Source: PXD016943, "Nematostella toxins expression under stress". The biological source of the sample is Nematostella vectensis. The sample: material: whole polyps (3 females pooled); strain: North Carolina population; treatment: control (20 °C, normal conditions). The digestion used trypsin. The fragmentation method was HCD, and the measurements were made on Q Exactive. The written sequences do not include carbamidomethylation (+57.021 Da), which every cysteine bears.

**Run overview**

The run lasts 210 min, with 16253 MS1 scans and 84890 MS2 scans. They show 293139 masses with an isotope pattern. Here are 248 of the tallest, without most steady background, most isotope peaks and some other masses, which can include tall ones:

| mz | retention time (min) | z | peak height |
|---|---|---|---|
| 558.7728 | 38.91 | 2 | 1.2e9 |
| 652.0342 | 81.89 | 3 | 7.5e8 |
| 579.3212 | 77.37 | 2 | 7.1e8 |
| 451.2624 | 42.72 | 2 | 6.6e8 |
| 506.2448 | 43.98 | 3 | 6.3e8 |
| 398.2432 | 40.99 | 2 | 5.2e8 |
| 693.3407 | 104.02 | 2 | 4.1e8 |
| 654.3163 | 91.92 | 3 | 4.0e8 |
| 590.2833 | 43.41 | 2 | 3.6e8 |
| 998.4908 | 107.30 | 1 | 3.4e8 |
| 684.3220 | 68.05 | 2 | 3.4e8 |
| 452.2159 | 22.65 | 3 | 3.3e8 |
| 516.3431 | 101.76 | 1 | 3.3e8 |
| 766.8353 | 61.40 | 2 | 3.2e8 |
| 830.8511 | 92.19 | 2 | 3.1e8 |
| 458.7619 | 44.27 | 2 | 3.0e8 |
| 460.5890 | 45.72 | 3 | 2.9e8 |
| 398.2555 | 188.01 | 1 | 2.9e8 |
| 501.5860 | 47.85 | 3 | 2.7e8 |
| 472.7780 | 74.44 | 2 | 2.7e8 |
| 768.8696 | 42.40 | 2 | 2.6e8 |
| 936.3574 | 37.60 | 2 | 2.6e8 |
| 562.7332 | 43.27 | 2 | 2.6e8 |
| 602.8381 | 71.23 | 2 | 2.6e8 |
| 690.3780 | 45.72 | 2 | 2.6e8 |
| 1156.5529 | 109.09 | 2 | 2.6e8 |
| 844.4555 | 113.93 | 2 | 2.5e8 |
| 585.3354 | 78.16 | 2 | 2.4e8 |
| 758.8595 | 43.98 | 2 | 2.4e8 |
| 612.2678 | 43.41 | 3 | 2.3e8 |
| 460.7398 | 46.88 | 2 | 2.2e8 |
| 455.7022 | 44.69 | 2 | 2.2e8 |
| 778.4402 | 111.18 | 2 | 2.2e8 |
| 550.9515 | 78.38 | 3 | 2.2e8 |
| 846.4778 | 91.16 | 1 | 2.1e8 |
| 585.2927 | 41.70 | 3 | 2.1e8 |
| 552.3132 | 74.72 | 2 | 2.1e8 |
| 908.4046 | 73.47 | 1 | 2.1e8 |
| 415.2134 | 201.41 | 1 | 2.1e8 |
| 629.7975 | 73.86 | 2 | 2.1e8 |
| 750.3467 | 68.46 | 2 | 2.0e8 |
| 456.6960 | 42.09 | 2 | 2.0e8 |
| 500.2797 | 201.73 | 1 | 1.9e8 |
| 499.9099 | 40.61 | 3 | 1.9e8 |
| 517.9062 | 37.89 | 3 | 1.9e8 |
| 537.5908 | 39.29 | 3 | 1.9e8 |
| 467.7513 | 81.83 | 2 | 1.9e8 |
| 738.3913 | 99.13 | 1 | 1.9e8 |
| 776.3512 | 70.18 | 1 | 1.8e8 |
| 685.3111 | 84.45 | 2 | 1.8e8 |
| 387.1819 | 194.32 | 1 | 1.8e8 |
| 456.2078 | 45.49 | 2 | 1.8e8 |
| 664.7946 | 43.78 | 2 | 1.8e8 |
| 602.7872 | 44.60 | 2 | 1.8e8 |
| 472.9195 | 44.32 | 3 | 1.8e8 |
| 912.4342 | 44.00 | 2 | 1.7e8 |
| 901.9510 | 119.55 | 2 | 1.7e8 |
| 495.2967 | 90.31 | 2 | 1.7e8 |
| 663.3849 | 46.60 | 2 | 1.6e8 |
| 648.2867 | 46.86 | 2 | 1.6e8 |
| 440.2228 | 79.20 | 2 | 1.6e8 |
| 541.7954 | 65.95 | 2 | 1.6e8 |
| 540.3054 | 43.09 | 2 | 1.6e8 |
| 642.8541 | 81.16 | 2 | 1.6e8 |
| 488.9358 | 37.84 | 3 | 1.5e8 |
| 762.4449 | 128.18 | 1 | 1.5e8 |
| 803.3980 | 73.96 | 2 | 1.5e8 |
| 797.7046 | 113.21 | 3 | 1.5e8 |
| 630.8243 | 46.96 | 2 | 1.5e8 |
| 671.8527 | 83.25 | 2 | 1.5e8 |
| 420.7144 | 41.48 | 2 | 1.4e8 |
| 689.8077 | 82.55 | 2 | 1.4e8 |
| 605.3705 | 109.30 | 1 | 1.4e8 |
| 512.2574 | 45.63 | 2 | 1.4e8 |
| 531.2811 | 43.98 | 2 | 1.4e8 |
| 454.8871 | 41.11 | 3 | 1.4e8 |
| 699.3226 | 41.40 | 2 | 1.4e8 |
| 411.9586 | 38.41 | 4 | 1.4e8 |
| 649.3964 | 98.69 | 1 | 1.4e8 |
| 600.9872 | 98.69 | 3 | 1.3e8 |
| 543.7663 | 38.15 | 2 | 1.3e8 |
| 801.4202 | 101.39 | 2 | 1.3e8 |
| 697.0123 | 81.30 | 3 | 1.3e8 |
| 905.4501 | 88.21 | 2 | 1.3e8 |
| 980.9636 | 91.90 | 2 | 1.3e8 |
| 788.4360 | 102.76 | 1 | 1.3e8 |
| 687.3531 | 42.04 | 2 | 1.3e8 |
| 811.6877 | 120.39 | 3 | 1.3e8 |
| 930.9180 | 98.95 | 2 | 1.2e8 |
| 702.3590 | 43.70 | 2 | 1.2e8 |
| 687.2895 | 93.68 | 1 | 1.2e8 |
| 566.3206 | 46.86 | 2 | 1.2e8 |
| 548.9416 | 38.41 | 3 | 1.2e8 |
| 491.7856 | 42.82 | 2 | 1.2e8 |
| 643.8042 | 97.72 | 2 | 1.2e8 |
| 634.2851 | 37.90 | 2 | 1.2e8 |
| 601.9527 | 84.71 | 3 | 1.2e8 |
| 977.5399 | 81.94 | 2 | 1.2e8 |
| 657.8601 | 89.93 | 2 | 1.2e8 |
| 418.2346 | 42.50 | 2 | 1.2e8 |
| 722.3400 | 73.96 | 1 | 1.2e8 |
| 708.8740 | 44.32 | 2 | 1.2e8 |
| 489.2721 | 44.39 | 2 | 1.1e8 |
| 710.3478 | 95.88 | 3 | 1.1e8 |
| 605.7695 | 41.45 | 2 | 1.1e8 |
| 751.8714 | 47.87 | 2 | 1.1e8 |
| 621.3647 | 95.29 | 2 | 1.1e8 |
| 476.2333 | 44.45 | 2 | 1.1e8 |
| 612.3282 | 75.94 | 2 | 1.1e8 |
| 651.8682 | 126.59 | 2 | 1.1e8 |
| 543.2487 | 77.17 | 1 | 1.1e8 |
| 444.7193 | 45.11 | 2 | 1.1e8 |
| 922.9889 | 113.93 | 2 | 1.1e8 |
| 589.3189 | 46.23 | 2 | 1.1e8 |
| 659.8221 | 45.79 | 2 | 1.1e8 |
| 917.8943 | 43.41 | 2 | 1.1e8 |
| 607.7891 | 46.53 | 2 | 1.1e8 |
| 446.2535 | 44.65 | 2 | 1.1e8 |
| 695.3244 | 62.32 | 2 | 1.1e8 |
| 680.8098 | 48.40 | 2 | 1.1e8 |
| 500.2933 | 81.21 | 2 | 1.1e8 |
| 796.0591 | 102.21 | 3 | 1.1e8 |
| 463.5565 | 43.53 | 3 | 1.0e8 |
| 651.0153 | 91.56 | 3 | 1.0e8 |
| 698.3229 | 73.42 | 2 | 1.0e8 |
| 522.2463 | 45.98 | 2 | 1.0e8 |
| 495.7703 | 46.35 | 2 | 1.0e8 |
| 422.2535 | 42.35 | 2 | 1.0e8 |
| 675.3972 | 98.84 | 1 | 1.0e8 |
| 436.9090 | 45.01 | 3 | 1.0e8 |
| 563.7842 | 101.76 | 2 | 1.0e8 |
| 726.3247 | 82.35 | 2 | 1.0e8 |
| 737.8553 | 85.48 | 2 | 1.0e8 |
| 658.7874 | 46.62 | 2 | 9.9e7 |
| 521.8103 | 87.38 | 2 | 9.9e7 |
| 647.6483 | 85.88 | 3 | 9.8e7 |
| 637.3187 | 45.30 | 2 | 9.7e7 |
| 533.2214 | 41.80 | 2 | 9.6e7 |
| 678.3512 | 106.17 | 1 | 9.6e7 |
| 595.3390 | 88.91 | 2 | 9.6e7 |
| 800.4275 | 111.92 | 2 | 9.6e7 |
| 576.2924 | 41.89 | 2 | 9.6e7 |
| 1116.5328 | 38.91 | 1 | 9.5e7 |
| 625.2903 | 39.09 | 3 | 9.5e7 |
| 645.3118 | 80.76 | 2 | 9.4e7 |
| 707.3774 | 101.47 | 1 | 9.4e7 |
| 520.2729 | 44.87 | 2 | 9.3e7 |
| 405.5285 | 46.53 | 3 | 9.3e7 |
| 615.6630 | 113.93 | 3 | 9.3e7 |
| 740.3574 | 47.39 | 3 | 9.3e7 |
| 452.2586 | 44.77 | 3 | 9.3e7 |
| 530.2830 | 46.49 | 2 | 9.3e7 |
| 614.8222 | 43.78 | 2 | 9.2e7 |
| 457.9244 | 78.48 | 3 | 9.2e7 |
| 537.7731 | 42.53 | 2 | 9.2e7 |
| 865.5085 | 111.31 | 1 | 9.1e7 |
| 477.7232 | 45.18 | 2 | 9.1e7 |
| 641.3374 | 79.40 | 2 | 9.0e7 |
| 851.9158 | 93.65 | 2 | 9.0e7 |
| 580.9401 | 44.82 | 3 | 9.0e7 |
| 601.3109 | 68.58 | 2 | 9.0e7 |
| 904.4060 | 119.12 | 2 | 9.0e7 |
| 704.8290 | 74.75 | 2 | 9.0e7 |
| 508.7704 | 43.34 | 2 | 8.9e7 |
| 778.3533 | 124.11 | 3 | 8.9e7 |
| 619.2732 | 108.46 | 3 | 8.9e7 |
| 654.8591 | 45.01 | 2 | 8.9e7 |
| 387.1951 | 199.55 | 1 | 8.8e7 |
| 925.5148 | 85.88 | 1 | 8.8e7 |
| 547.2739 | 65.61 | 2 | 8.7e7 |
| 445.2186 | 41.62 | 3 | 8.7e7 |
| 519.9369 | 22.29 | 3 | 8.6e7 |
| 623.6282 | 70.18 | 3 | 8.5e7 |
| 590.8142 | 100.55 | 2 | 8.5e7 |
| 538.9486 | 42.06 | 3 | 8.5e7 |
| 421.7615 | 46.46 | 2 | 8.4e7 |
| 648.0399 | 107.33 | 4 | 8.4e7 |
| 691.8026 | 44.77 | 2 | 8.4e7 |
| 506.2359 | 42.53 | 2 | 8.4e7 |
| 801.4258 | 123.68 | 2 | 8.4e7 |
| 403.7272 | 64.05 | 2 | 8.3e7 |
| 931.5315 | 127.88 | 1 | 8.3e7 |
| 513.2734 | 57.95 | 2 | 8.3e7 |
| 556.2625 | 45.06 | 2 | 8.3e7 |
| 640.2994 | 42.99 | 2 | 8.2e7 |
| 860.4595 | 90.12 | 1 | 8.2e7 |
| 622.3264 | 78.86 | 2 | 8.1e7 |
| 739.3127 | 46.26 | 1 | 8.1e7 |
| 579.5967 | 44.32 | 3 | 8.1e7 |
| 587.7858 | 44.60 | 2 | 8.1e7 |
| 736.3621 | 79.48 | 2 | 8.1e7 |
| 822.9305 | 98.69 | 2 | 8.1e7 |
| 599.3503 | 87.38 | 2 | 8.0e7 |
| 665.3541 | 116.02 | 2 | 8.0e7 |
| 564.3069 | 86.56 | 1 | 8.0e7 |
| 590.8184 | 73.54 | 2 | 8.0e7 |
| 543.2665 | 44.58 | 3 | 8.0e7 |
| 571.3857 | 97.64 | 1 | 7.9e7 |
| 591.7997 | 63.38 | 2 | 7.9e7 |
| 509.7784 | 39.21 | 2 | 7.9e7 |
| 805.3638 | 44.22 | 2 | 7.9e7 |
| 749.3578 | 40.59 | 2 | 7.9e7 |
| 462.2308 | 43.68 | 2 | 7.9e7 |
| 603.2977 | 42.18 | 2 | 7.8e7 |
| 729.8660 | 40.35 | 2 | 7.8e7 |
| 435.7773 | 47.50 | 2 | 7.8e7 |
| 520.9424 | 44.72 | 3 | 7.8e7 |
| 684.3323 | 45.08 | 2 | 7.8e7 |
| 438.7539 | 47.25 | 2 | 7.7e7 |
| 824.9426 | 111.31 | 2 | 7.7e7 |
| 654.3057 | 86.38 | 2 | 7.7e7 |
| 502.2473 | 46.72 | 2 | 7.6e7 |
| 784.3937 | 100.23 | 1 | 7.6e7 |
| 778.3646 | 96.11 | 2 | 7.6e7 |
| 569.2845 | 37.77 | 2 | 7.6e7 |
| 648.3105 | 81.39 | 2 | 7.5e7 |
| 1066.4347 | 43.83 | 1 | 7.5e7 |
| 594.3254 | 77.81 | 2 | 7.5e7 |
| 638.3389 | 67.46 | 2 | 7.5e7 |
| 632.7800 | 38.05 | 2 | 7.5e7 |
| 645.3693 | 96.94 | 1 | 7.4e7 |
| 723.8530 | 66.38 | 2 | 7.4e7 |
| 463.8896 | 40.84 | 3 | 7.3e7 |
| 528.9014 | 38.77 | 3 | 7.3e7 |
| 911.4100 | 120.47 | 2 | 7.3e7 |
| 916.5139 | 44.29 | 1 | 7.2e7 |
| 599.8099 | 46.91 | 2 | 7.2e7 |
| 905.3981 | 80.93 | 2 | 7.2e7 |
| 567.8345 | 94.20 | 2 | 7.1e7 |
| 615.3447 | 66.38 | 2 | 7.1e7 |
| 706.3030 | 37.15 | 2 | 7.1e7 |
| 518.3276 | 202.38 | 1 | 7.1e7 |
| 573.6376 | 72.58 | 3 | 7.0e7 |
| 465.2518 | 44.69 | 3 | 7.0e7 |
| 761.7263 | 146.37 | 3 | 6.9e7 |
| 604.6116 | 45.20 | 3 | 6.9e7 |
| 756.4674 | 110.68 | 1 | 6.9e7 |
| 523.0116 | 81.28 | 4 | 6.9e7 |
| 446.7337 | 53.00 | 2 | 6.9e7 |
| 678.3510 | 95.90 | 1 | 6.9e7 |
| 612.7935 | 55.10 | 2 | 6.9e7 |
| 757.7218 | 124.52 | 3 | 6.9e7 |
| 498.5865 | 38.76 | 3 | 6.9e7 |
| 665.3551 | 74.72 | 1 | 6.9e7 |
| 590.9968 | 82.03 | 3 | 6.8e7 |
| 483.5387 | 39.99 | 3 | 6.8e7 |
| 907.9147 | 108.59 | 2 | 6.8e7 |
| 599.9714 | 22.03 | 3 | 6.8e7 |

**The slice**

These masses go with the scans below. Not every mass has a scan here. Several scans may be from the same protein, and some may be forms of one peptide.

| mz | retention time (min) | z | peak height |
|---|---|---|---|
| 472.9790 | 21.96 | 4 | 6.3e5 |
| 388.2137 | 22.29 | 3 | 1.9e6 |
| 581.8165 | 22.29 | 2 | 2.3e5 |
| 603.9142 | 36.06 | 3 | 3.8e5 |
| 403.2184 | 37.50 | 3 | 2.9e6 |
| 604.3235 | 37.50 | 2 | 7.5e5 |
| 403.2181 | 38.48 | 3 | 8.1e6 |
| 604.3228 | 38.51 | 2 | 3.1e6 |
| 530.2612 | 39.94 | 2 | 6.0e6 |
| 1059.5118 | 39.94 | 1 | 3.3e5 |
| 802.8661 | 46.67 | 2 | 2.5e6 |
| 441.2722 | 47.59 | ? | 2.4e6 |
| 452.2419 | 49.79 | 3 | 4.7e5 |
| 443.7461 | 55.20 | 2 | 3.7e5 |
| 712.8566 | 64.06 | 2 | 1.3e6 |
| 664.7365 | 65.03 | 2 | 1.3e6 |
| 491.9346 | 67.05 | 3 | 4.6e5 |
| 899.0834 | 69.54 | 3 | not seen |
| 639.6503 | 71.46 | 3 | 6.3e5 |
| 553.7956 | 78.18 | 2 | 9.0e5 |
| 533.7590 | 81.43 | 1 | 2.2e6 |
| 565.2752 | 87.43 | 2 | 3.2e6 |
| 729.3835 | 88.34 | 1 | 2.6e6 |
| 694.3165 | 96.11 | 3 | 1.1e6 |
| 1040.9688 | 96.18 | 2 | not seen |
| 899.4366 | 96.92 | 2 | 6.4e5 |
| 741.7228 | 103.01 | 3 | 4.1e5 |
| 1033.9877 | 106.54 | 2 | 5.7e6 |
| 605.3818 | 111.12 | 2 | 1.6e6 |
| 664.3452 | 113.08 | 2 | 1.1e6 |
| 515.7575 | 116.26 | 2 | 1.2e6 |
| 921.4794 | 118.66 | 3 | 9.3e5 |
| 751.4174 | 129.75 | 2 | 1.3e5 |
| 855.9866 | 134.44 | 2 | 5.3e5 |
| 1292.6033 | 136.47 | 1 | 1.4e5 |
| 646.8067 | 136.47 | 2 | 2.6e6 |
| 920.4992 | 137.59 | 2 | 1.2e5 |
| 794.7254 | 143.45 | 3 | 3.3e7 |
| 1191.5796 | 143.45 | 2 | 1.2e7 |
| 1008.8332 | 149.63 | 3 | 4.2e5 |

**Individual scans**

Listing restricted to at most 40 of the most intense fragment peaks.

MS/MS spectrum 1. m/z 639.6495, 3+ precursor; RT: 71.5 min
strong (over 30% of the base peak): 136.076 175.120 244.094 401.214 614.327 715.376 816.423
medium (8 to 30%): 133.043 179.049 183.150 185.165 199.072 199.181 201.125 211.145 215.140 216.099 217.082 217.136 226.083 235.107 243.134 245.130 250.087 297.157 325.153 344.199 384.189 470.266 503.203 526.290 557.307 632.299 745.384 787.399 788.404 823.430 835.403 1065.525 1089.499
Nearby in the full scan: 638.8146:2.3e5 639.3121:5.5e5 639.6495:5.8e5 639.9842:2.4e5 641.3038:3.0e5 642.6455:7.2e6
Plausible peptides:
1) ENVNELKDCVTGGVPER with an M+1 precursor (confidence 99%)
From: RNA helicase (NEMVEDRAFT_v1g95706, A7RWA7)
Fragment ions: 133.043 imm(C(cam)); 175.120 y1; 201.125 VT internal; 215.140 EL-CO internal; 216.099 a2; 226.083 b2-H2O; 243.134 EL internal; 244.094 b2; 325.153 b3-H2O; 384.189 y3-NH3; 401.214 y3; 557.307 y5; 614.327 y6; 715.376 y7; 1089.499 y10

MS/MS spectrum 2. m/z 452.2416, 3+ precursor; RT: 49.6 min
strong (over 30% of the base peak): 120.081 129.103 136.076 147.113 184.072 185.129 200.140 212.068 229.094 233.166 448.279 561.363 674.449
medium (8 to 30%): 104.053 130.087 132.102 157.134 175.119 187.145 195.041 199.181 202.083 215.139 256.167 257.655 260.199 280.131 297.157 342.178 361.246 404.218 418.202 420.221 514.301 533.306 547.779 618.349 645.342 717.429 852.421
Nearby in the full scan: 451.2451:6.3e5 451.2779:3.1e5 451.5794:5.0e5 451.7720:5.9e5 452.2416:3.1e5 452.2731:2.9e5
Plausible peptides:
1) FILEQEEYKR (confidence 45%)
2) NIIHGSDAVETAK (confidence 20%)
The evidence is split between these peptides.
From: Uncharacterized protein (NEMVEDRAFT_v1g93924, A7RUG0), if the peptide is right
Fragment ions (first sequence): 120.081 imm(F); 136.076 imm(Y); 175.119 y1; 233.166 a2; 418.202 y6-NH3 2+; 547.779 y8 2+; 852.421 y6

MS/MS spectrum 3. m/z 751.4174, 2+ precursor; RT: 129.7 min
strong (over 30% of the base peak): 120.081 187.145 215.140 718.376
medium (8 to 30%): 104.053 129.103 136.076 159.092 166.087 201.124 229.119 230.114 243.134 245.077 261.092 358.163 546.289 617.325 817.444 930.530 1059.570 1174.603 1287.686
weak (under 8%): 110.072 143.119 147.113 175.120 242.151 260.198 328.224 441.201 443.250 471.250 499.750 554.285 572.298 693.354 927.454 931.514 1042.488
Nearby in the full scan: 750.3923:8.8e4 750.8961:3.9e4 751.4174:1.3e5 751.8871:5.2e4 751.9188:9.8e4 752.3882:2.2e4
Plausible peptides:
1) TILDELVTAGNDLK (confidence 99%)
From: Eukaryotic translation initiation factor 4E nuclear import factor 1 (NEMVEDRAFT_v1g248360, A7T0K1)
Fragment ions: 129.103 y1-H2O; 147.113 y1; 187.145 a2; 201.124 VT internal; 215.140 b2; 229.119 LD internal; 230.114 TAG internal; 243.134 EL internal; 245.077 DE internal; 260.198 y2; 328.224 b3; 358.163 LDE internal; 443.250 b4; 546.289 y5; 554.285 b5-H2O; 572.298 b5; 617.325 y6; 718.376 y7; 817.444 y8; 930.530 y9; 1059.570 y10; 1174.603 y11; 1287.686 y12

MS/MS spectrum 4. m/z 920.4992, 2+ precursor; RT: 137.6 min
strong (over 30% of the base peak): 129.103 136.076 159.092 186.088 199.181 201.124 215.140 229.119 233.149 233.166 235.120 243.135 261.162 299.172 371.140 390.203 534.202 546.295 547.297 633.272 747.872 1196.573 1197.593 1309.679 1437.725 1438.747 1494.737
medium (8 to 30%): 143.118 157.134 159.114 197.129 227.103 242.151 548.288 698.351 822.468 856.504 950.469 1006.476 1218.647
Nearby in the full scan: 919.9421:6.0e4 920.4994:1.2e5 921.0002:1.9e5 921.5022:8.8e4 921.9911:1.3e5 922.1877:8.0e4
Plausible peptides:
1) FLEVPHVVDCLQGILT (confidence 80%)
From: Glutamine--fructose-6-phosphate transaminase (isomerizing) (NEMVEDRAFT_v1g176630, A7T5I3), if the peptide is right
Fragment ions: 186.088 QG internal; 197.129 VP internal; 201.124 EV-CO internal; 215.140 y2-H2O; 229.119 EV internal; 233.149 y2; 233.166 a2; 235.120 PH internal; 242.151 LQ internal; 243.135 LE internal; 261.162 b2; 299.172 LQG internal; 390.203 b3; 747.872 b13 2+; 1196.573 b10; 1309.679 b11; 1437.725 b12; 1494.737 b13

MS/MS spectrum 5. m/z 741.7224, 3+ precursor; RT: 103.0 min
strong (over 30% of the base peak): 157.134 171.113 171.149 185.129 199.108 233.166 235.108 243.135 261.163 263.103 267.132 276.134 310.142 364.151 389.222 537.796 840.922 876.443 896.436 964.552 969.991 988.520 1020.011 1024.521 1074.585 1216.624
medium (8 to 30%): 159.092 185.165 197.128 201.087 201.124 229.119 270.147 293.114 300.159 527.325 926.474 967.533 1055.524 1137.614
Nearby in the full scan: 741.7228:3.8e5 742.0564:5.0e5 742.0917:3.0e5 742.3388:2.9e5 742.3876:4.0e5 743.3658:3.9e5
Plausible peptides:
1) IATSVAEEGLDIKDCSFVIR (confidence 90%)
From: RNA helicase (NEMVEDRAFT_v1g95706, A7RWA7)
Fragment ions: 157.134 a2; 185.129 b2; 300.159 VAE internal; 840.922 y14 2+; 876.443 y15 2+; 896.436 y7; 1020.011 y18 2+; 1024.521 y8; 1055.524 y19 2+; 1137.614 y9

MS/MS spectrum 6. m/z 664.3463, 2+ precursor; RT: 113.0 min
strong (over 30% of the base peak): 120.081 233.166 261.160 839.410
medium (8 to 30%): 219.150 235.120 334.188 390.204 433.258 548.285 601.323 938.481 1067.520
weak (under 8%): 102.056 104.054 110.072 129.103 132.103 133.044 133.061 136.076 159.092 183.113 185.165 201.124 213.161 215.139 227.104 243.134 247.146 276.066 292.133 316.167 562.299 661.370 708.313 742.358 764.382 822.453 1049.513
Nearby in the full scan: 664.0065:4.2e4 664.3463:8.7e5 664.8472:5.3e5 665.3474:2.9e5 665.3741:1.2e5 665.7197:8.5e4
Plausible peptides:
1) FLEVPHVVDCL (confidence 99%)
From: Glutamine--fructose-6-phosphate transaminase (isomerizing) (NEMVEDRAFT_v1g176630, A7T5I3)
Fragment ions: 102.056 imm(E); 110.072 imm(H); 120.081 imm(F); 132.103 y1; 133.044 imm(C(cam)); 215.139 LE-CO internal; 233.166 a2; 235.120 PH internal; 243.134 LE internal; 261.160 b2; 276.066 DC internal; 292.133 y2; 334.188 VPH internal; 390.204 b3; 433.258 VPHV internal; 548.285 PHVVD internal; 708.313 PHVVDC internal; 742.358 y6; 822.453 b7; 839.410 y7; 938.481 y8; 1049.513 y9-H2O; 1067.520 y9

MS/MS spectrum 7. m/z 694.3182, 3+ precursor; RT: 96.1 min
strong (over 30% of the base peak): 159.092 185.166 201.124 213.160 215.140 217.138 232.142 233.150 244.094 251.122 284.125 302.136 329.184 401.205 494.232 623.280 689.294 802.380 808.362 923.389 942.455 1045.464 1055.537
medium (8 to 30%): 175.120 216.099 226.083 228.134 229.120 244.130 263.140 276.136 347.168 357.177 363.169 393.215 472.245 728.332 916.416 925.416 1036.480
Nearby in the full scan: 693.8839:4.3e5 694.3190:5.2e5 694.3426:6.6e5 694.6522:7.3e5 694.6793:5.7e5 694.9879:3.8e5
Plausible peptides:
1) KNMEDAINELDGQEFDGR (confidence 99%)
From: Serine/arginine-rich splicing factor 2 (NEMVEDRAFT_v1g172093, A7SMB0)
Fragment ions: 175.120 y1; 232.142 y2; 347.168 y3; 357.177 INE internal; 494.232 y4; 623.280 y5; 689.294 b6; 802.380 b7; 808.362 y7; 916.416 b8; 923.389 y8; 1036.480 y9; 1045.464 b9

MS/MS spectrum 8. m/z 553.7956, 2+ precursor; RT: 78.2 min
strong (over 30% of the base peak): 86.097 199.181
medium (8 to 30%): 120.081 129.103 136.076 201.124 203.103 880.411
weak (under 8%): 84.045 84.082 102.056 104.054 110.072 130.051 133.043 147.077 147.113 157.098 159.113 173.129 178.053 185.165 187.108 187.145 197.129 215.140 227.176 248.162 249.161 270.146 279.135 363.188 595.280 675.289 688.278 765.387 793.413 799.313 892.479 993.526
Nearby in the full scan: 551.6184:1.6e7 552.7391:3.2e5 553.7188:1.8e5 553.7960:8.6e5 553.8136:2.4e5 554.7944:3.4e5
Plausible peptides:
1) LIDGITMDTK (confidence 99%)
From: RNA helicase (NEMVEDRAFT_v1g95706, A7RWA7)
Fragment ions: 84.082 imm(K-NH3); 86.097 imm(L/I); 104.054 imm(M); 129.103 y1-H2O; 147.113 y1; 187.145 IT-CO internal; 197.129 IT-H2O internal; 199.181 a2; 215.140 IT internal; 227.176 b2; 248.162 y2; 363.188 y3; 595.280 y5; 765.387 y7; 880.411 y8

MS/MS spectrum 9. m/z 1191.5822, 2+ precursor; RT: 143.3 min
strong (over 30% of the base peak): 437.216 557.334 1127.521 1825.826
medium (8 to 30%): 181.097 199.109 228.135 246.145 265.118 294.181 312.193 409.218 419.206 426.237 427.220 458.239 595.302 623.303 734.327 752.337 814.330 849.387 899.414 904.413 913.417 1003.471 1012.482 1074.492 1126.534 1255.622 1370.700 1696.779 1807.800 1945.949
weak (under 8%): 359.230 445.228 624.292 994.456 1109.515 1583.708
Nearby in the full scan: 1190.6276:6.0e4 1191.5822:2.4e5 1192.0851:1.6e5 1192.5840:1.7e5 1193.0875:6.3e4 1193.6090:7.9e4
Plausible peptides:
1) EGIHWEFIDFGHDLEPTINL (confidence 99%)
From: Uncharacterized protein (NEMVEDRAFT_v1g93924, A7RUG0)
Fragment ions: 181.097 PT-H2O internal; 199.109 PT internal; 228.135 y2-H2O; 246.145 y2; 294.181 PTI-H2O internal; 312.193 PTI internal; 359.230 y3; 419.206 b4-H2O; 426.237 PTIN internal; 437.216 b4; 557.334 y5; 595.302 a5; 623.303 b5; 734.327 b6-H2O; 752.337 b6; 899.414 b7; 904.413 b15-H2O 2+; 913.417 b15 2+; 1003.471 b17-H2O 2+; 1012.482 b8; 1109.515 b9-H2O; 1127.521 b9; 1255.622 y11; 1583.708 b13; 1696.779 b14; 1807.800 b15-H2O; 1825.826 b15; 1945.949 y16

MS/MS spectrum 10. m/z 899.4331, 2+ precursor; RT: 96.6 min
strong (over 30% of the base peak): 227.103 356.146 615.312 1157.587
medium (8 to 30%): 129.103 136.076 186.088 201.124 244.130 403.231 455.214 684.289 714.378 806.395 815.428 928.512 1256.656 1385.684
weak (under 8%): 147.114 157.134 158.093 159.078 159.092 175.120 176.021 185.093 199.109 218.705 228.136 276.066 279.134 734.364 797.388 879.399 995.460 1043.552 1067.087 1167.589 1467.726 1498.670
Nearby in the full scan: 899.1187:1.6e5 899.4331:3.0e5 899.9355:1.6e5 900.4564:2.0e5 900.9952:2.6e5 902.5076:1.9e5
Plausible peptides:
1) DAPEEVNDLTVPDVER (confidence 99%)
From: DNA helicase (NEMVEDRAFT_v1g238226, A7RH48)
Fragment ions: 158.093 y1-NH3; 159.078 a2; 175.120 y1; 199.109 PE-CO internal; 201.124 TV internal; 227.103 PE internal; 356.146 PEE internal; 403.231 y3; 455.214 PEEV internal; 615.312 y5; 684.289 PEEVND internal; 714.378 y6; 797.388 y14-H2O 2+; 806.395 y14 2+; 815.428 y7; 928.512 y8; 1043.552 y9; 1157.587 y10; 1256.656 y11; 1385.684 y12

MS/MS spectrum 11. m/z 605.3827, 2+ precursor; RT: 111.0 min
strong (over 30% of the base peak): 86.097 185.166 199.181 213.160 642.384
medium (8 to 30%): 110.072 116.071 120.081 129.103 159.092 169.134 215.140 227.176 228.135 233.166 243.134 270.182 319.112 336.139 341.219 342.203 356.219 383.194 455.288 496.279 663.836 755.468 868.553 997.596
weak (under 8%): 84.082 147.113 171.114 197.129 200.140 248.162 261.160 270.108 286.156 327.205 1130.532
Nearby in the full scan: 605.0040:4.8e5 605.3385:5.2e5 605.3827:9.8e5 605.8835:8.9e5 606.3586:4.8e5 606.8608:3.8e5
Plausible peptides:
1) VLEIIPGDIIK (confidence 99%)
From: FAD dependent oxidoreductase domain-containing protein (NEMVEDRAFT_v1g163554, A7RWL6)
Fragment ions: 84.082 imm(K-NH3); 86.097 imm(L/I); 129.103 y1-H2O; 147.113 y1; 185.166 a2; 199.181 II-CO internal; 213.160 b2; 215.140 LE-CO internal; 227.176 II internal; 243.134 LE internal; 270.108 PGD internal; 342.203 b3; 356.219 LEI internal; 383.194 IPGD internal; 455.288 b4; 496.279 PGDII internal; 642.384 y6; 755.468 y7; 868.553 y8; 997.596 y9

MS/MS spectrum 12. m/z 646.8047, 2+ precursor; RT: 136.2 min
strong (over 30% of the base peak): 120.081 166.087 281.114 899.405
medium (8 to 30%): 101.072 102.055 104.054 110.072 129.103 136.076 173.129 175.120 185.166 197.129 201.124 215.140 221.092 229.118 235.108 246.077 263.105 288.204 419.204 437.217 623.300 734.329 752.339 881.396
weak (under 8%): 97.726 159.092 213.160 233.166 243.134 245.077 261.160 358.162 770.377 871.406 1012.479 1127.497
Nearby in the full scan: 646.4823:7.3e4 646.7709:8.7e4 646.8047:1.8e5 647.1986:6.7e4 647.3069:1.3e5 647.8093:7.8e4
Compared with scan 9, the neutral mass is about 1089.55 Da lighter. The peaks in common include that scan's b4, b5, b6, b7 and b8.
Plausible peptides:
1) EGIHWEFIDF (confidence 99%)
From: Uncharacterized protein (NEMVEDRAFT_v1g93924, A7RUG0)
Fragment ions: 102.055 a1; 110.072 imm(H); 120.081 imm(F); 159.092 imm(W); 166.087 y1; 201.124 ID-CO internal; 229.118 ID internal; 233.166 FI-CO internal; 261.160 FI internal; 263.105 y2-H2O; 281.114 y2; 419.204 b4-H2O; 437.217 b4; 623.300 b5; 734.329 b6-H2O; 752.339 b6; 871.406 a7; 881.396 b7-H2O; 899.405 b7; 1012.479 b8

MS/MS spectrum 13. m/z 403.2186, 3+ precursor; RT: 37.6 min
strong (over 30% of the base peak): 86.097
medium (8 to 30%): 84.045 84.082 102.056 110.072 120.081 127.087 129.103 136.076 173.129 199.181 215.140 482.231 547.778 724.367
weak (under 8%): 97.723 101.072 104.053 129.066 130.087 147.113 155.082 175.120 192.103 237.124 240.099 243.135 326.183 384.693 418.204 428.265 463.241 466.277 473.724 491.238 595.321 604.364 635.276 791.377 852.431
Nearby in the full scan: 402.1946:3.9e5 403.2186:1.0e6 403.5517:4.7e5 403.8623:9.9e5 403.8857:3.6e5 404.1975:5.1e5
Plausible peptides:
1) ILEQEEYKR (confidence 99%)
From: Uncharacterized protein (NEMVEDRAFT_v1g93924, A7RUG0)
Fragment ions: 84.045 imm(E-H2O); 84.082 imm(K-NH3); 86.097 imm(L/I); 101.072 imm(Q); 102.056 imm(E); 136.076 imm(Y); 175.120 y1; 199.181 a2; 215.140 LE-CO internal; 243.135 LE internal; 418.204 y6-NH3 2+; 466.277 y3; 482.231 y7-H2O 2+; 491.238 y7 2+; 547.778 y8 2+; 595.321 y4; 724.367 y5; 852.431 y6

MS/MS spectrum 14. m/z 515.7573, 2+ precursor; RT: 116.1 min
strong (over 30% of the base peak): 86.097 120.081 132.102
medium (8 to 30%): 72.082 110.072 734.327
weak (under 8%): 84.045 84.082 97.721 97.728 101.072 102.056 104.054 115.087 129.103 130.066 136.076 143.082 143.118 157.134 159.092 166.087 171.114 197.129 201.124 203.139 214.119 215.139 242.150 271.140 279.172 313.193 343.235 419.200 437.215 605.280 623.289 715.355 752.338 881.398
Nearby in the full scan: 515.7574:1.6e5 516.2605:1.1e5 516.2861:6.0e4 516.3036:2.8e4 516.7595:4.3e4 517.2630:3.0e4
Against scan 12, the neutral mass is about 262.09 Da lighter. Shared peaks include scan 12's b4, b5 and b6.
Plausible peptides:
1) EGIHWEFI (confidence 95%)
From: Uncharacterized protein (NEMVEDRAFT_v1g93924, A7RUG0)
Fragment ions: 84.045 imm(E-H2O); 86.097 imm(L/I); 102.056 a1; 110.072 imm(H); 120.081 imm(F); 132.102 y1; 143.118 GI-CO internal; 159.092 imm(W); 171.114 GI internal; 279.172 y2; 419.200 b4-H2O; 437.215 b4; 605.280 b5-H2O; 623.289 b5; 734.327 b6-H2O; 752.338 b6; 881.398 b7-H2O

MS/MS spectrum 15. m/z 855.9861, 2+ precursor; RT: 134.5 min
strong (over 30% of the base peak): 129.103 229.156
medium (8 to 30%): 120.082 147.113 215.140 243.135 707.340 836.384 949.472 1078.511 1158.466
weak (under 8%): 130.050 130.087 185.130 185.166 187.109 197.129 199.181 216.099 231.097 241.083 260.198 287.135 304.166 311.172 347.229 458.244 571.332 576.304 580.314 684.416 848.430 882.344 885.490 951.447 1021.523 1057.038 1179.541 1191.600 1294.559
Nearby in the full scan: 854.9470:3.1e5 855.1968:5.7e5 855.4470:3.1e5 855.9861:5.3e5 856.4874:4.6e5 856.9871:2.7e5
Plausible peptides: unidentified

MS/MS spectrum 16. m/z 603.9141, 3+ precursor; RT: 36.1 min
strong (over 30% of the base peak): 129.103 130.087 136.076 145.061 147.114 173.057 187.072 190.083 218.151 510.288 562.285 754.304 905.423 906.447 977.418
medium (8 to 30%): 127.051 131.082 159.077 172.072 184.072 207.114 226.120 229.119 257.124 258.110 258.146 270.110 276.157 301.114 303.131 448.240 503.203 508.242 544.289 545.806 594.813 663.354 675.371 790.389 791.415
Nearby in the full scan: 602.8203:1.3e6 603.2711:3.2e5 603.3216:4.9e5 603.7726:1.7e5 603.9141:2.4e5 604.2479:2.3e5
Plausible peptides:
1) GSGTPGDCTPCGHDTYK (confidence 90%)
From: Uncharacterized protein (NEMVEDRAFT_v1g202841, A7RVQ6)
Fragment ions: 127.051 b2-H2O; 129.103 y1-H2O; 130.087 y1-NH3; 136.076 imm(Y); 145.061 b2; 147.114 y1; 184.072 b3-H2O; 270.110 PGD internal; 303.131 b4; 508.242 y4-H2O; 754.304 y13 2+; 977.418 y8
Another precursor seems to contribute: DGQDDINTEAK (2+), giving 173.057 b2; 218.151 y2; 301.114 b3; 448.240 y4; 562.285 y5; 675.371 y6; 905.423 y8

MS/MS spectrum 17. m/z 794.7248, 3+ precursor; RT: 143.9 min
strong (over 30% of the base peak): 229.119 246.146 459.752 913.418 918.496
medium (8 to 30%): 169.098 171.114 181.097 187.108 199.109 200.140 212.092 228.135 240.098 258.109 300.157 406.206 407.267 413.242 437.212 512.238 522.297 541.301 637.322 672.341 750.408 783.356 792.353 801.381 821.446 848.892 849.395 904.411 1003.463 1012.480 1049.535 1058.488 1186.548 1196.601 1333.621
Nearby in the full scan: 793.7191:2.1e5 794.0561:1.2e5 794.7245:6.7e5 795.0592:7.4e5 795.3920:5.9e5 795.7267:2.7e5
The same neutral mass as scan 9, in a different charge state. Shared peaks include that scan's b4, b8, b15 2+ and y2.
Plausible peptides:
1) EGIHWEFIDFGHDLEPTINL (confidence 90%)
From: Uncharacterized protein (NEMVEDRAFT_v1g93924, A7RUG0)
Fragment ions: 228.135 y2-H2O; 229.119 y2-NH3; 246.146 y2; 300.157 b3; 437.212 b4; 783.356 b13-H2O 2+; 792.353 b13 2+; 848.892 b14 2+; 849.395 b14 2+ isotope; 904.411 b15-H2O 2+; 913.418 b15 2+; 1003.463 b17-H2O 2+; 1012.480 b8

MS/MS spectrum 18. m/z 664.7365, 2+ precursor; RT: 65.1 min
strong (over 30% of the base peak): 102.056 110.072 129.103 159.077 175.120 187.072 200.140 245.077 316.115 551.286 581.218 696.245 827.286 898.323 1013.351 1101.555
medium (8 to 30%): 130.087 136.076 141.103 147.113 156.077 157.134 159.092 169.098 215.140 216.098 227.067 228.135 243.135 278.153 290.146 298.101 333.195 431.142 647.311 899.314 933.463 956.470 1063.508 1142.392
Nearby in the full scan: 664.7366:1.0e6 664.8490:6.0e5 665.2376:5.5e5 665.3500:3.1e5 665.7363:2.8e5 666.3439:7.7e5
Plausible peptides:
1) DAEDAMDCMDR (confidence 99%)
From: RRM domain-containing protein (NEMVEDRAFT_v1g108573, A7S877)
Fragment ions: 102.056 imm(E); 159.077 a2; 175.120 y1; 187.072 b2; 227.067 ED-H2O internal; 245.077 ED internal; 290.146 y2; 298.101 b3-H2O; 316.115 b3; 431.142 b4; 581.218 y4; 696.245 y5; 827.286 y6; 898.323 y7; 1013.351 y8; 1142.392 y9

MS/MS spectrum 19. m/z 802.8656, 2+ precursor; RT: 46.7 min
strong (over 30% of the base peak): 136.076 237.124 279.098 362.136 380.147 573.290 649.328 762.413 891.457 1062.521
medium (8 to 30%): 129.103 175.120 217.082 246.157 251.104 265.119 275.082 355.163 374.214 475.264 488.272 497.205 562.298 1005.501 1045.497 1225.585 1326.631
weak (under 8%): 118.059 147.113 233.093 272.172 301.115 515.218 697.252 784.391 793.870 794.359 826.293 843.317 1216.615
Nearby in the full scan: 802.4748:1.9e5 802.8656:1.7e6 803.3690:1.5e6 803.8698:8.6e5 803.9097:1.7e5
Plausible peptides:
1) YDTYGNEISSTQAR (confidence 99%)
From: RNA helicase (NEMVEDRAFT_v1g95706, A7RWA7)
Fragment ions: 136.076 imm(Y); 175.120 y1; 217.082 DT internal; 237.124 TY-CO internal; 246.157 y2; 251.104 a2; 265.119 TY internal; 279.098 b2; 301.115 GNE internal; 362.136 b3-H2O; 374.214 y3; 380.147 b3; 475.264 y4; 562.298 y5; 649.328 y6; 697.252 b6-NH3; 762.413 y7; 794.359 parent-NH3 2+; 826.293 b7-NH3; 843.317 b7; 891.457 y8; 1005.501 y9; 1045.497 y10-NH3; 1062.521 y10; 1225.585 y11; 1326.631 y12

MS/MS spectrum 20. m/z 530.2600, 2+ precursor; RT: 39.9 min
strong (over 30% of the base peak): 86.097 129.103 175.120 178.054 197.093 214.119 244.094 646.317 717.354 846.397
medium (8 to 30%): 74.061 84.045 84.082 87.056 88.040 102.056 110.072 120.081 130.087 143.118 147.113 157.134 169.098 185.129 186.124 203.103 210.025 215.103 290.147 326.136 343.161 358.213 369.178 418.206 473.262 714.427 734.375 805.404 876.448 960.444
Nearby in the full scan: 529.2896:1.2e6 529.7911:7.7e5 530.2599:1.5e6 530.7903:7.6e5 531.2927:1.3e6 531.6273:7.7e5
Plausible peptides:
1) VNEADLQDR (confidence 99%)
From: Serine/arginine-rich splicing factor 2 (NEMVEDRAFT_v1g172093, A7SMB0)
Fragment ions: 84.045 imm(E-H2O); 86.097 imm(L/I); 87.056 imm(N); 88.040 imm(D); 102.056 imm(E); 175.120 y1; 186.124 a2; 197.093 b2-NH3; 214.119 b2; 244.094 NE internal; 290.147 y2; 326.136 b3-NH3; 343.161 b3; 418.206 y3; 646.317 y5; 717.354 y6; 846.397 y7; 960.444 y8

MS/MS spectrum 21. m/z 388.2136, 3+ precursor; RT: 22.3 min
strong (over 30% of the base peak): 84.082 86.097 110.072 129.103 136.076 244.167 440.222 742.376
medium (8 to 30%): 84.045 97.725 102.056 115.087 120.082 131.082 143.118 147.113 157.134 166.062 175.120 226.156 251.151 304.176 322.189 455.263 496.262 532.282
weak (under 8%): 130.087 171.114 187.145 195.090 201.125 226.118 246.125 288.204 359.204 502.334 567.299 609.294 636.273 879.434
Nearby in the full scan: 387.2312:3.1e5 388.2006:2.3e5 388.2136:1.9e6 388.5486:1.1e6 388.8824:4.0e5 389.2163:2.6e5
Plausible peptides:
1) VAIHGETPNPK (confidence 99%)
From: RNA helicase (NEMVEDRAFT_v1g95706, A7RWA7)
Fragment ions: 84.045 imm(E-H2O); 84.082 imm(K-NH3); 86.097 imm(L/I); 102.056 imm(E); 110.072 imm(H); 129.103 y1-H2O; 130.087 y1-NH3; 143.118 a2; 147.113 y1; 171.114 b2; 195.090 HG internal; 226.156 y2-H2O; 244.167 y2; 251.151 IH internal; 322.189 AIH internal; 440.222 y8 2+; 455.263 y4; 532.282 y10 2+; 742.376 y7; 879.434 y8

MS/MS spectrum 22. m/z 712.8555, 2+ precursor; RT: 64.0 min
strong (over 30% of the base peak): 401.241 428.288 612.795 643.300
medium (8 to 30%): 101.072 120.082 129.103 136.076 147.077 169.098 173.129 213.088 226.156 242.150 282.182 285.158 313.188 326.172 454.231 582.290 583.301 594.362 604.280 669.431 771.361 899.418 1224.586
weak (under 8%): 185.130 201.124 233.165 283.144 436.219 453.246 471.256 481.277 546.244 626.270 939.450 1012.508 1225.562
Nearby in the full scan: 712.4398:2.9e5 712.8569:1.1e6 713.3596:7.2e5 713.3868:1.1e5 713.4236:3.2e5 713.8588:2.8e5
Plausible peptides:
1) SLPDLQQPPCNR (confidence 99%)
From: RNA helicase (NEMVEDRAFT_v1g95706, A7RWA7)
Fragment ions: 101.072 imm(Q); 173.129 a2; 201.124 b2; 326.172 LPD internal; 454.231 PDLQ internal; 546.244 y4; 582.290 PDLQQ internal; 604.280 y10-NH3 2+; 612.795 y10 2+; 626.270 y5-NH3; 643.300 y5; 771.361 y6; 899.418 y7; 1012.508 y8; 1224.586 y10

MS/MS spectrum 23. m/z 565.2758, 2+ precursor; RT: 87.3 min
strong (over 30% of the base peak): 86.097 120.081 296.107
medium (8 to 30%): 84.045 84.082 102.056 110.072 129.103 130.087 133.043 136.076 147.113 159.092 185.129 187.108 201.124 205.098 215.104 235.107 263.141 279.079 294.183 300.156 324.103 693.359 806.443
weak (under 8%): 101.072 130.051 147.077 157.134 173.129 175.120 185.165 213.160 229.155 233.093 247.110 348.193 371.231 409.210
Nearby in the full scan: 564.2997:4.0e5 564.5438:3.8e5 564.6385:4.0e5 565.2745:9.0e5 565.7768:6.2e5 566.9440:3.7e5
Plausible peptides:
1) CYIGNLDFK (confidence 99%)
From: Serine/arginine-rich splicing factor 2 (NEMVEDRAFT_v1g172093, A7SMB0)
Fragment ions: 84.082 imm(K-NH3); 86.097 imm(L/I); 120.081 imm(F); 129.103 y1-H2O; 130.087 y1-NH3; 133.043 a1; 136.076 imm(Y); 147.113 y1; 294.183 y2; 296.107 a2; 324.103 b2; 409.210 y3; 693.359 y6; 806.443 y7

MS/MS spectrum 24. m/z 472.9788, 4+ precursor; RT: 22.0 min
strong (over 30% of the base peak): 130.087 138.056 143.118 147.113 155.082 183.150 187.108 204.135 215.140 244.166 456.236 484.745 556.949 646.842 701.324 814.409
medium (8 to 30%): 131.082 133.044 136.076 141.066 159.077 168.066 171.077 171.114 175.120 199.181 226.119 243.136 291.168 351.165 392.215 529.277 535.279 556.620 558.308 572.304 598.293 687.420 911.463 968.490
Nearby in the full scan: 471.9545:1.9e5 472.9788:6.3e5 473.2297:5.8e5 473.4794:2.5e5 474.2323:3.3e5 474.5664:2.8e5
Plausible peptides:
1) MKGNTGSSGTGPIGDHTSGK (confidence 90%)
From: MAM domain-containing protein (NEMVEDRAFT_v1g110181, A7S9K7)
Fragment ions: 130.087 y1-NH3; 131.082 TG-CO internal; 141.066 TG-H2O internal; 143.118 IG-CO internal; 147.113 y1; 155.082 GP internal; 159.077 TG internal; 171.114 IG internal; 187.108 y2-NH3; 204.135 y2; 291.168 y3; 351.165 y7 2+; 392.215 y4; 456.236 y9 2+; 484.745 y10 2+; 529.277 y5; 598.293 y13-H2O 2+; 701.324 y7; 814.409 y8; 911.463 y9; 968.490 y10

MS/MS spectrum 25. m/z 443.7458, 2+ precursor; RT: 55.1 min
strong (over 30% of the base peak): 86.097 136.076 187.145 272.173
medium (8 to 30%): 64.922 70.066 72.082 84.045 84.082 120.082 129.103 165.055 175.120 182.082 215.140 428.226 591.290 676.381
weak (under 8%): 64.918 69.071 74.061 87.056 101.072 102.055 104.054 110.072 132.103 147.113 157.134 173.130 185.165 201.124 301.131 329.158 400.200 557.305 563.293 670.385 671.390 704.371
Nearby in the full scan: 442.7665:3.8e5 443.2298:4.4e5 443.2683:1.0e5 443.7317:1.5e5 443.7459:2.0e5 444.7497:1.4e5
Plausible peptides:
1) TLDREPR (confidence 25%)
From: Eukaryotic translation initiation factor 4E nuclear import factor 1 (NEMVEDRAFT_v1g248360, A7T0K1), if the peptide is right
Fragment ions: 70.066 imm(P); 74.061 a1; 84.045 imm(E-H2O); 86.097 imm(L/I); 102.055 imm(E); 175.120 y1; 187.145 a2; 215.140 b2; 272.173 y2; 557.305 y4

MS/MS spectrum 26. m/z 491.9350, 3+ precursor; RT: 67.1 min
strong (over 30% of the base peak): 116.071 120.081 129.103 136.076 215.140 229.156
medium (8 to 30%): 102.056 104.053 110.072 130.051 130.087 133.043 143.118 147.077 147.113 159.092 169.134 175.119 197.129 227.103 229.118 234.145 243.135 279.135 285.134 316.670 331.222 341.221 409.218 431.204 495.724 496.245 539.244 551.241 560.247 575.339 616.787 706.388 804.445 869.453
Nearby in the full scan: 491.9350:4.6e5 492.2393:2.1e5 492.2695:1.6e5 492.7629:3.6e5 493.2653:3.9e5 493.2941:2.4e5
Plausible peptides:
1) DKDPTITQDIISK (confidence 90%)
From: FAD dependent oxidoreductase domain-containing protein (NEMVEDRAFT_v1g163554, A7RWL6)
Fragment ions: 129.103 y1-H2O; 130.087 y1-NH3; 147.113 y1; 227.103 b2-NH3; 234.145 y2; 279.135 b5 2+; 539.244 b5-H2O; 575.339 y5; 804.445 y7

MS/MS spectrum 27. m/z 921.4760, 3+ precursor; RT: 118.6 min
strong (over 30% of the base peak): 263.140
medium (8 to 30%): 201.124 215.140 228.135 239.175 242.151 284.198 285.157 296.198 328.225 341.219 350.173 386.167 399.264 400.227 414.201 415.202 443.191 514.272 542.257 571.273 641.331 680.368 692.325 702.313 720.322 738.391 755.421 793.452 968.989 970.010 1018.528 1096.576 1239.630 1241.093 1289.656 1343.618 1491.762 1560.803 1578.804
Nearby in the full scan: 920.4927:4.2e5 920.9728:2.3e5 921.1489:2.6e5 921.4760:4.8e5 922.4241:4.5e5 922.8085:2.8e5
Plausible peptides:
1) ALVGGGDGVVGMSQQEQELIIEEFKK with an M+1 precursor (confidence 90%)
From: RNA helicase (NEMVEDRAFT_v1g95706, A7RWA7)
Fragment ions: 284.198 b3; 341.219 b4; 386.167 QQE internal; 680.368 y5; 793.452 y6; 968.989 y16 2+; 1018.528 y17 2+; 1096.576 y19 2+; 1239.630 y23 2+

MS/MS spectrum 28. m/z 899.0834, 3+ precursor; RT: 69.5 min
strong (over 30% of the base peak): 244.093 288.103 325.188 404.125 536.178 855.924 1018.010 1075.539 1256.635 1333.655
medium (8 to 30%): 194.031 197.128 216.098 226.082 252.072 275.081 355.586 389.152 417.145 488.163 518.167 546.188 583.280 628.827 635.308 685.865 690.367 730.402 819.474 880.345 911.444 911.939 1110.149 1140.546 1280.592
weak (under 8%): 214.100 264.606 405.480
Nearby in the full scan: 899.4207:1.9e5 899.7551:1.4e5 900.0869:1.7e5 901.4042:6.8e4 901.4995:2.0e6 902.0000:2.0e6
Plausible peptides:
1) [+42.0106]-MNEEDPVQPEDIPNNEKQENKR (confidence 90%)
From: MARVEL domain-containing protein (NEMVEDRAFT_v1g240132, A7RRC3)
Fragment ions: 288.103 b2; 325.188 PVQ internal; 389.152 a3; 417.145 b3; 488.163 NEED internal; 546.188 b4; 628.827 y10 2+; 855.924 y14 2+; 911.444 y15-NH3 2+; 911.939 y15-NH3 2+ isotope; 1018.010 y17 2+; 1075.539 y18 2+; 1256.635 y10

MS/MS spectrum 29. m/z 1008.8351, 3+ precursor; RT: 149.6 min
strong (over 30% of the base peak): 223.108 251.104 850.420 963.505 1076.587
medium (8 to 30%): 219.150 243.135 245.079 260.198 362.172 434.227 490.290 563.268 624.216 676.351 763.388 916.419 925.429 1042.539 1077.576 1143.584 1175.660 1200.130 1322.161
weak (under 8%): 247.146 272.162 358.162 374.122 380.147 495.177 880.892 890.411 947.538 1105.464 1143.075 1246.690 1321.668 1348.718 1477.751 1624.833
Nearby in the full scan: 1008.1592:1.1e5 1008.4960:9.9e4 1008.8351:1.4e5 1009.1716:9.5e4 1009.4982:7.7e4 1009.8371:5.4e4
Plausible peptides:
1) VFDLDEDDGVSKDELTAVLLSSLESAEK (confidence 90%)
From: EF-hand domain-containing protein (NEMVEDRAFT_v1g218456, A7SW87)
Fragment ions: 219.150 a2; 243.135 EL internal; 245.079 DE internal; 247.146 b2; 272.162 TAV internal; 358.162 LDE internal; 362.172 b3; 434.227 y4; 563.268 y5; 676.351 y6; 763.388 y7; 850.420 y8; 880.892 b16-H2O 2+; 916.419 b17-H2O 2+; 925.429 b17 2+; 963.505 y9; 1076.587 y10; 1105.464 b10; 1175.660 y11; 1246.690 y12

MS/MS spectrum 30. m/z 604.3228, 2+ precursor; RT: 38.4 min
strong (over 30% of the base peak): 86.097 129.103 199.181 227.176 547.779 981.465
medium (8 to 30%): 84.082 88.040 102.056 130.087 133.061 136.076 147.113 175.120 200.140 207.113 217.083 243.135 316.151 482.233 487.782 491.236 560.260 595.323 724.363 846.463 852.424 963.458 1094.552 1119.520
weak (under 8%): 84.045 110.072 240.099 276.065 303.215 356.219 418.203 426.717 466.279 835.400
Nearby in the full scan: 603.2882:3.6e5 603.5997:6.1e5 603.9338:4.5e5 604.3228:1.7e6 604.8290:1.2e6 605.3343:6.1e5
The same neutral mass as scan 13, in a different charge state. Shared peaks include scan 13's y1, y3, y4, y5, y6, y7 2+ and y8 2+.
Plausible peptides:
1) ILEQEEYKR (confidence 99%)
From: Uncharacterized protein (NEMVEDRAFT_v1g93924, A7RUG0)
Fragment ions: 84.045 imm(E-H2O); 84.082 imm(K-NH3); 86.097 imm(L/I); 102.056 imm(E); 136.076 imm(Y); 175.120 y1; 199.181 a2; 227.176 b2; 243.135 LE internal; 303.215 y2; 356.219 b3; 418.203 y6-NH3 2+; 426.717 y6 2+; 466.279 y3; 482.233 y7-H2O 2+; 491.236 y7 2+; 547.779 y8 2+; 595.323 y4; 724.363 y5; 835.400 y6-NH3; 852.424 y6; 963.458 y7-H2O; 981.465 y7; 1094.552 y8

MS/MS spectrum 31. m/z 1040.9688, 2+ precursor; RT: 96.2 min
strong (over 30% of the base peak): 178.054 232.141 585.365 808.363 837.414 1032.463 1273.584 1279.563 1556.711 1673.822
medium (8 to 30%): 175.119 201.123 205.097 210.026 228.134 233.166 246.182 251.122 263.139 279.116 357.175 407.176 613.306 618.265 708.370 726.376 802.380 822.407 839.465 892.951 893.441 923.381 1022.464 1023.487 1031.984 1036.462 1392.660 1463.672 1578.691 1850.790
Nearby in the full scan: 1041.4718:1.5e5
The same neutral mass as scan 7, at another charge and at about the same time. Shared peaks include that scan's b7, y1, y2, y7, y8 and y9.
Plausible peptides:
1) KNMEDAINELDGQEFDGR (confidence 99%)
From: Serine/arginine-rich splicing factor 2 (NEMVEDRAFT_v1g172093, A7SMB0)
Fragment ions: 175.119 y1; 228.134 IN internal; 232.141 y2; 618.265 b5; 802.380 b7; 808.363 y7; 923.381 y8; 1032.463 parent-NH3 2+; 1036.462 y9; 1273.584 b11; 1279.563 y11; 1392.660 y12; 1463.672 y13; 1578.691 y14

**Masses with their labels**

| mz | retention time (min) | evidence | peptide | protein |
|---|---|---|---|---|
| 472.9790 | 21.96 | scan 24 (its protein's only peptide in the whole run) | MKGNTGSSGTGPIGDHTSGK | MAM domain-containing protein (A7S9K7) (rests on one peptide) |
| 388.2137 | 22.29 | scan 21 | VAIHGETPNPK | RNA helicase (A7RWA7) |
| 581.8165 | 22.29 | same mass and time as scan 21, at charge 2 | VAIHGETPNPK | RNA helicase (A7RWA7) |
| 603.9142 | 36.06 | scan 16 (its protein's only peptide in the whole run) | GSGTPGDCTPCGHDTYK | Uncharacterized protein (A7RVQ6) (rests on one peptide) |
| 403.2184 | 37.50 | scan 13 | ILEQEEYKR | Uncharacterized protein (A7RUG0) |
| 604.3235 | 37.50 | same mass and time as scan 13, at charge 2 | ILEQEEYKR | Uncharacterized protein (A7RUG0) |
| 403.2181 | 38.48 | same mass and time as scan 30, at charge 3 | ILEQEEYKR | Uncharacterized protein (A7RUG0) |
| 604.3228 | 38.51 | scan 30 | ILEQEEYKR | Uncharacterized protein (A7RUG0) |
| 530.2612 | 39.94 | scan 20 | VNEADLQDR | Serine/arginine-rich splicing factor 2 (A7SMB0) |
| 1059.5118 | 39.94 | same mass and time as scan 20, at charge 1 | VNEADLQDR | Serine/arginine-rich splicing factor 2 (A7SMB0) |
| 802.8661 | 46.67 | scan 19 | YDTYGNEISSTQAR | RNA helicase (A7RWA7) |
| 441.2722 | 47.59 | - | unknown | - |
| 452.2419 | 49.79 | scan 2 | FILEQEEYKR (only a guess) | Uncharacterized protein (A7RUG0), if the peptide is right |
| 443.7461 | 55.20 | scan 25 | TLDREPR (only a guess) | Eukaryotic translation initiation factor 4E nuclear import factor 1 (A7T0K1), if the peptide is right |
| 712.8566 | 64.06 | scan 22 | SLPDLQQPPCNR | RNA helicase (A7RWA7) |
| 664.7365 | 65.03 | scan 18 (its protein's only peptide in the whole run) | DAEDAMDCMDR | RRM domain-containing protein (A7S877) (rests on one peptide) |
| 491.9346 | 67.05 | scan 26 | DKDPTITQDIISK | FAD dependent oxidoreductase domain-containing protein (A7RWL6) |
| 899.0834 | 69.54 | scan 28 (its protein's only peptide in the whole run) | [+42.0106]-MNEEDPVQPEDIPNNEKQENKR | MARVEL domain-containing protein (A7RRC3) (rests on one peptide) |
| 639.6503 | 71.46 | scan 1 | ENVNELKDCVTGGVPER with an M+1 precursor | RNA helicase (A7RWA7) |
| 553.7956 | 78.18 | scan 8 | LIDGITMDTK | RNA helicase (A7RWA7) |
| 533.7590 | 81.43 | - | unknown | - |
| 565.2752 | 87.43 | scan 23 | CYIGNLDFK | Serine/arginine-rich splicing factor 2 (A7SMB0) |
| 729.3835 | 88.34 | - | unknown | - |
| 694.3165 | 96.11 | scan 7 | KNMEDAINELDGQEFDGR | Serine/arginine-rich splicing factor 2 (A7SMB0) |
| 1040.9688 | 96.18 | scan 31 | KNMEDAINELDGQEFDGR | Serine/arginine-rich splicing factor 2 (A7SMB0) |
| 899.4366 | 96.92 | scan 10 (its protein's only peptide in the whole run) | DAPEEVNDLTVPDVER | DNA helicase (A7RH48) (rests on one peptide) |
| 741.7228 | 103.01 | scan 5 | IATSVAEEGLDIKDCSFVIR | RNA helicase (A7RWA7) |
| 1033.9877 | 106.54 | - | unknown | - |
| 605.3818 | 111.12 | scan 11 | VLEIIPGDIIK | FAD dependent oxidoreductase domain-containing protein (A7RWL6) |
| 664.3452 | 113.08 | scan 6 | FLEVPHVVDCL | Glutamine--fructose-6-phosphate transaminase (isomerizing) (A7T5I3) |
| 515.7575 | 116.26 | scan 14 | EGIHWEFI | Uncharacterized protein (A7RUG0) |
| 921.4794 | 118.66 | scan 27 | ALVGGGDGVVGMSQQEQELIIEEFKK with an M+1 precursor | RNA helicase (A7RWA7) |
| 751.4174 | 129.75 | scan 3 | TILDELVTAGNDLK | Eukaryotic translation initiation factor 4E nuclear import factor 1 (A7T0K1) |
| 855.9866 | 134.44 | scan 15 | unknown | - |
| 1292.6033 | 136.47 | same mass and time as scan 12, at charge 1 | EGIHWEFIDF | Uncharacterized protein (A7RUG0) |
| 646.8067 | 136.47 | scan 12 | EGIHWEFIDF | Uncharacterized protein (A7RUG0) |
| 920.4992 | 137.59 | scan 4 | FLEVPHVVDCLQGILT (uncertain) | Glutamine--fructose-6-phosphate transaminase (isomerizing) (A7T5I3), if the peptide is right |
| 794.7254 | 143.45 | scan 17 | EGIHWEFIDFGHDLEPTINL | Uncharacterized protein (A7RUG0) |
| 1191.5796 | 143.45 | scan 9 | EGIHWEFIDFGHDLEPTINL | Uncharacterized protein (A7RUG0) |
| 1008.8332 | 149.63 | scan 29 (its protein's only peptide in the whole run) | VFDLDEDDGVSKDELTAVLLSSLESAEK | EF-hand domain-containing protein (A7SW87) (rests on one peptide) |

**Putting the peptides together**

- Scans 1, 5, 8, 19, 21, 22 and 27: 7 peptides of RNA helicase (NEMVEDRAFT_v1g95706, A7RWA7). These scans cover residues 202-218, 231-242, 323-333, 385-410, 417-450 and 581-590 of its 672 residues.
- Scans 7, 20, 23 and 31: 3 peptides of Serine/arginine-rich splicing factor 2 (NEMVEDRAFT_v1g172093, A7SMB0). These scans cover residues 7-24 and 56-73 of its 139 residues.
- Scans 9, 12, 13, 14, 17 and 30: 4 peptides of Uncharacterized protein (NEMVEDRAFT_v1g93924, A7RUG0). These scans cover residues 492-520 of its 521 residues. Scan 2 may belong here too.
- Scans 11 and 26: 2 peptides of FAD dependent oxidoreductase domain-containing protein (NEMVEDRAFT_v1g163554, A7RWL6). These scans cover residues 174-184 and 288-300 of its 393 residues.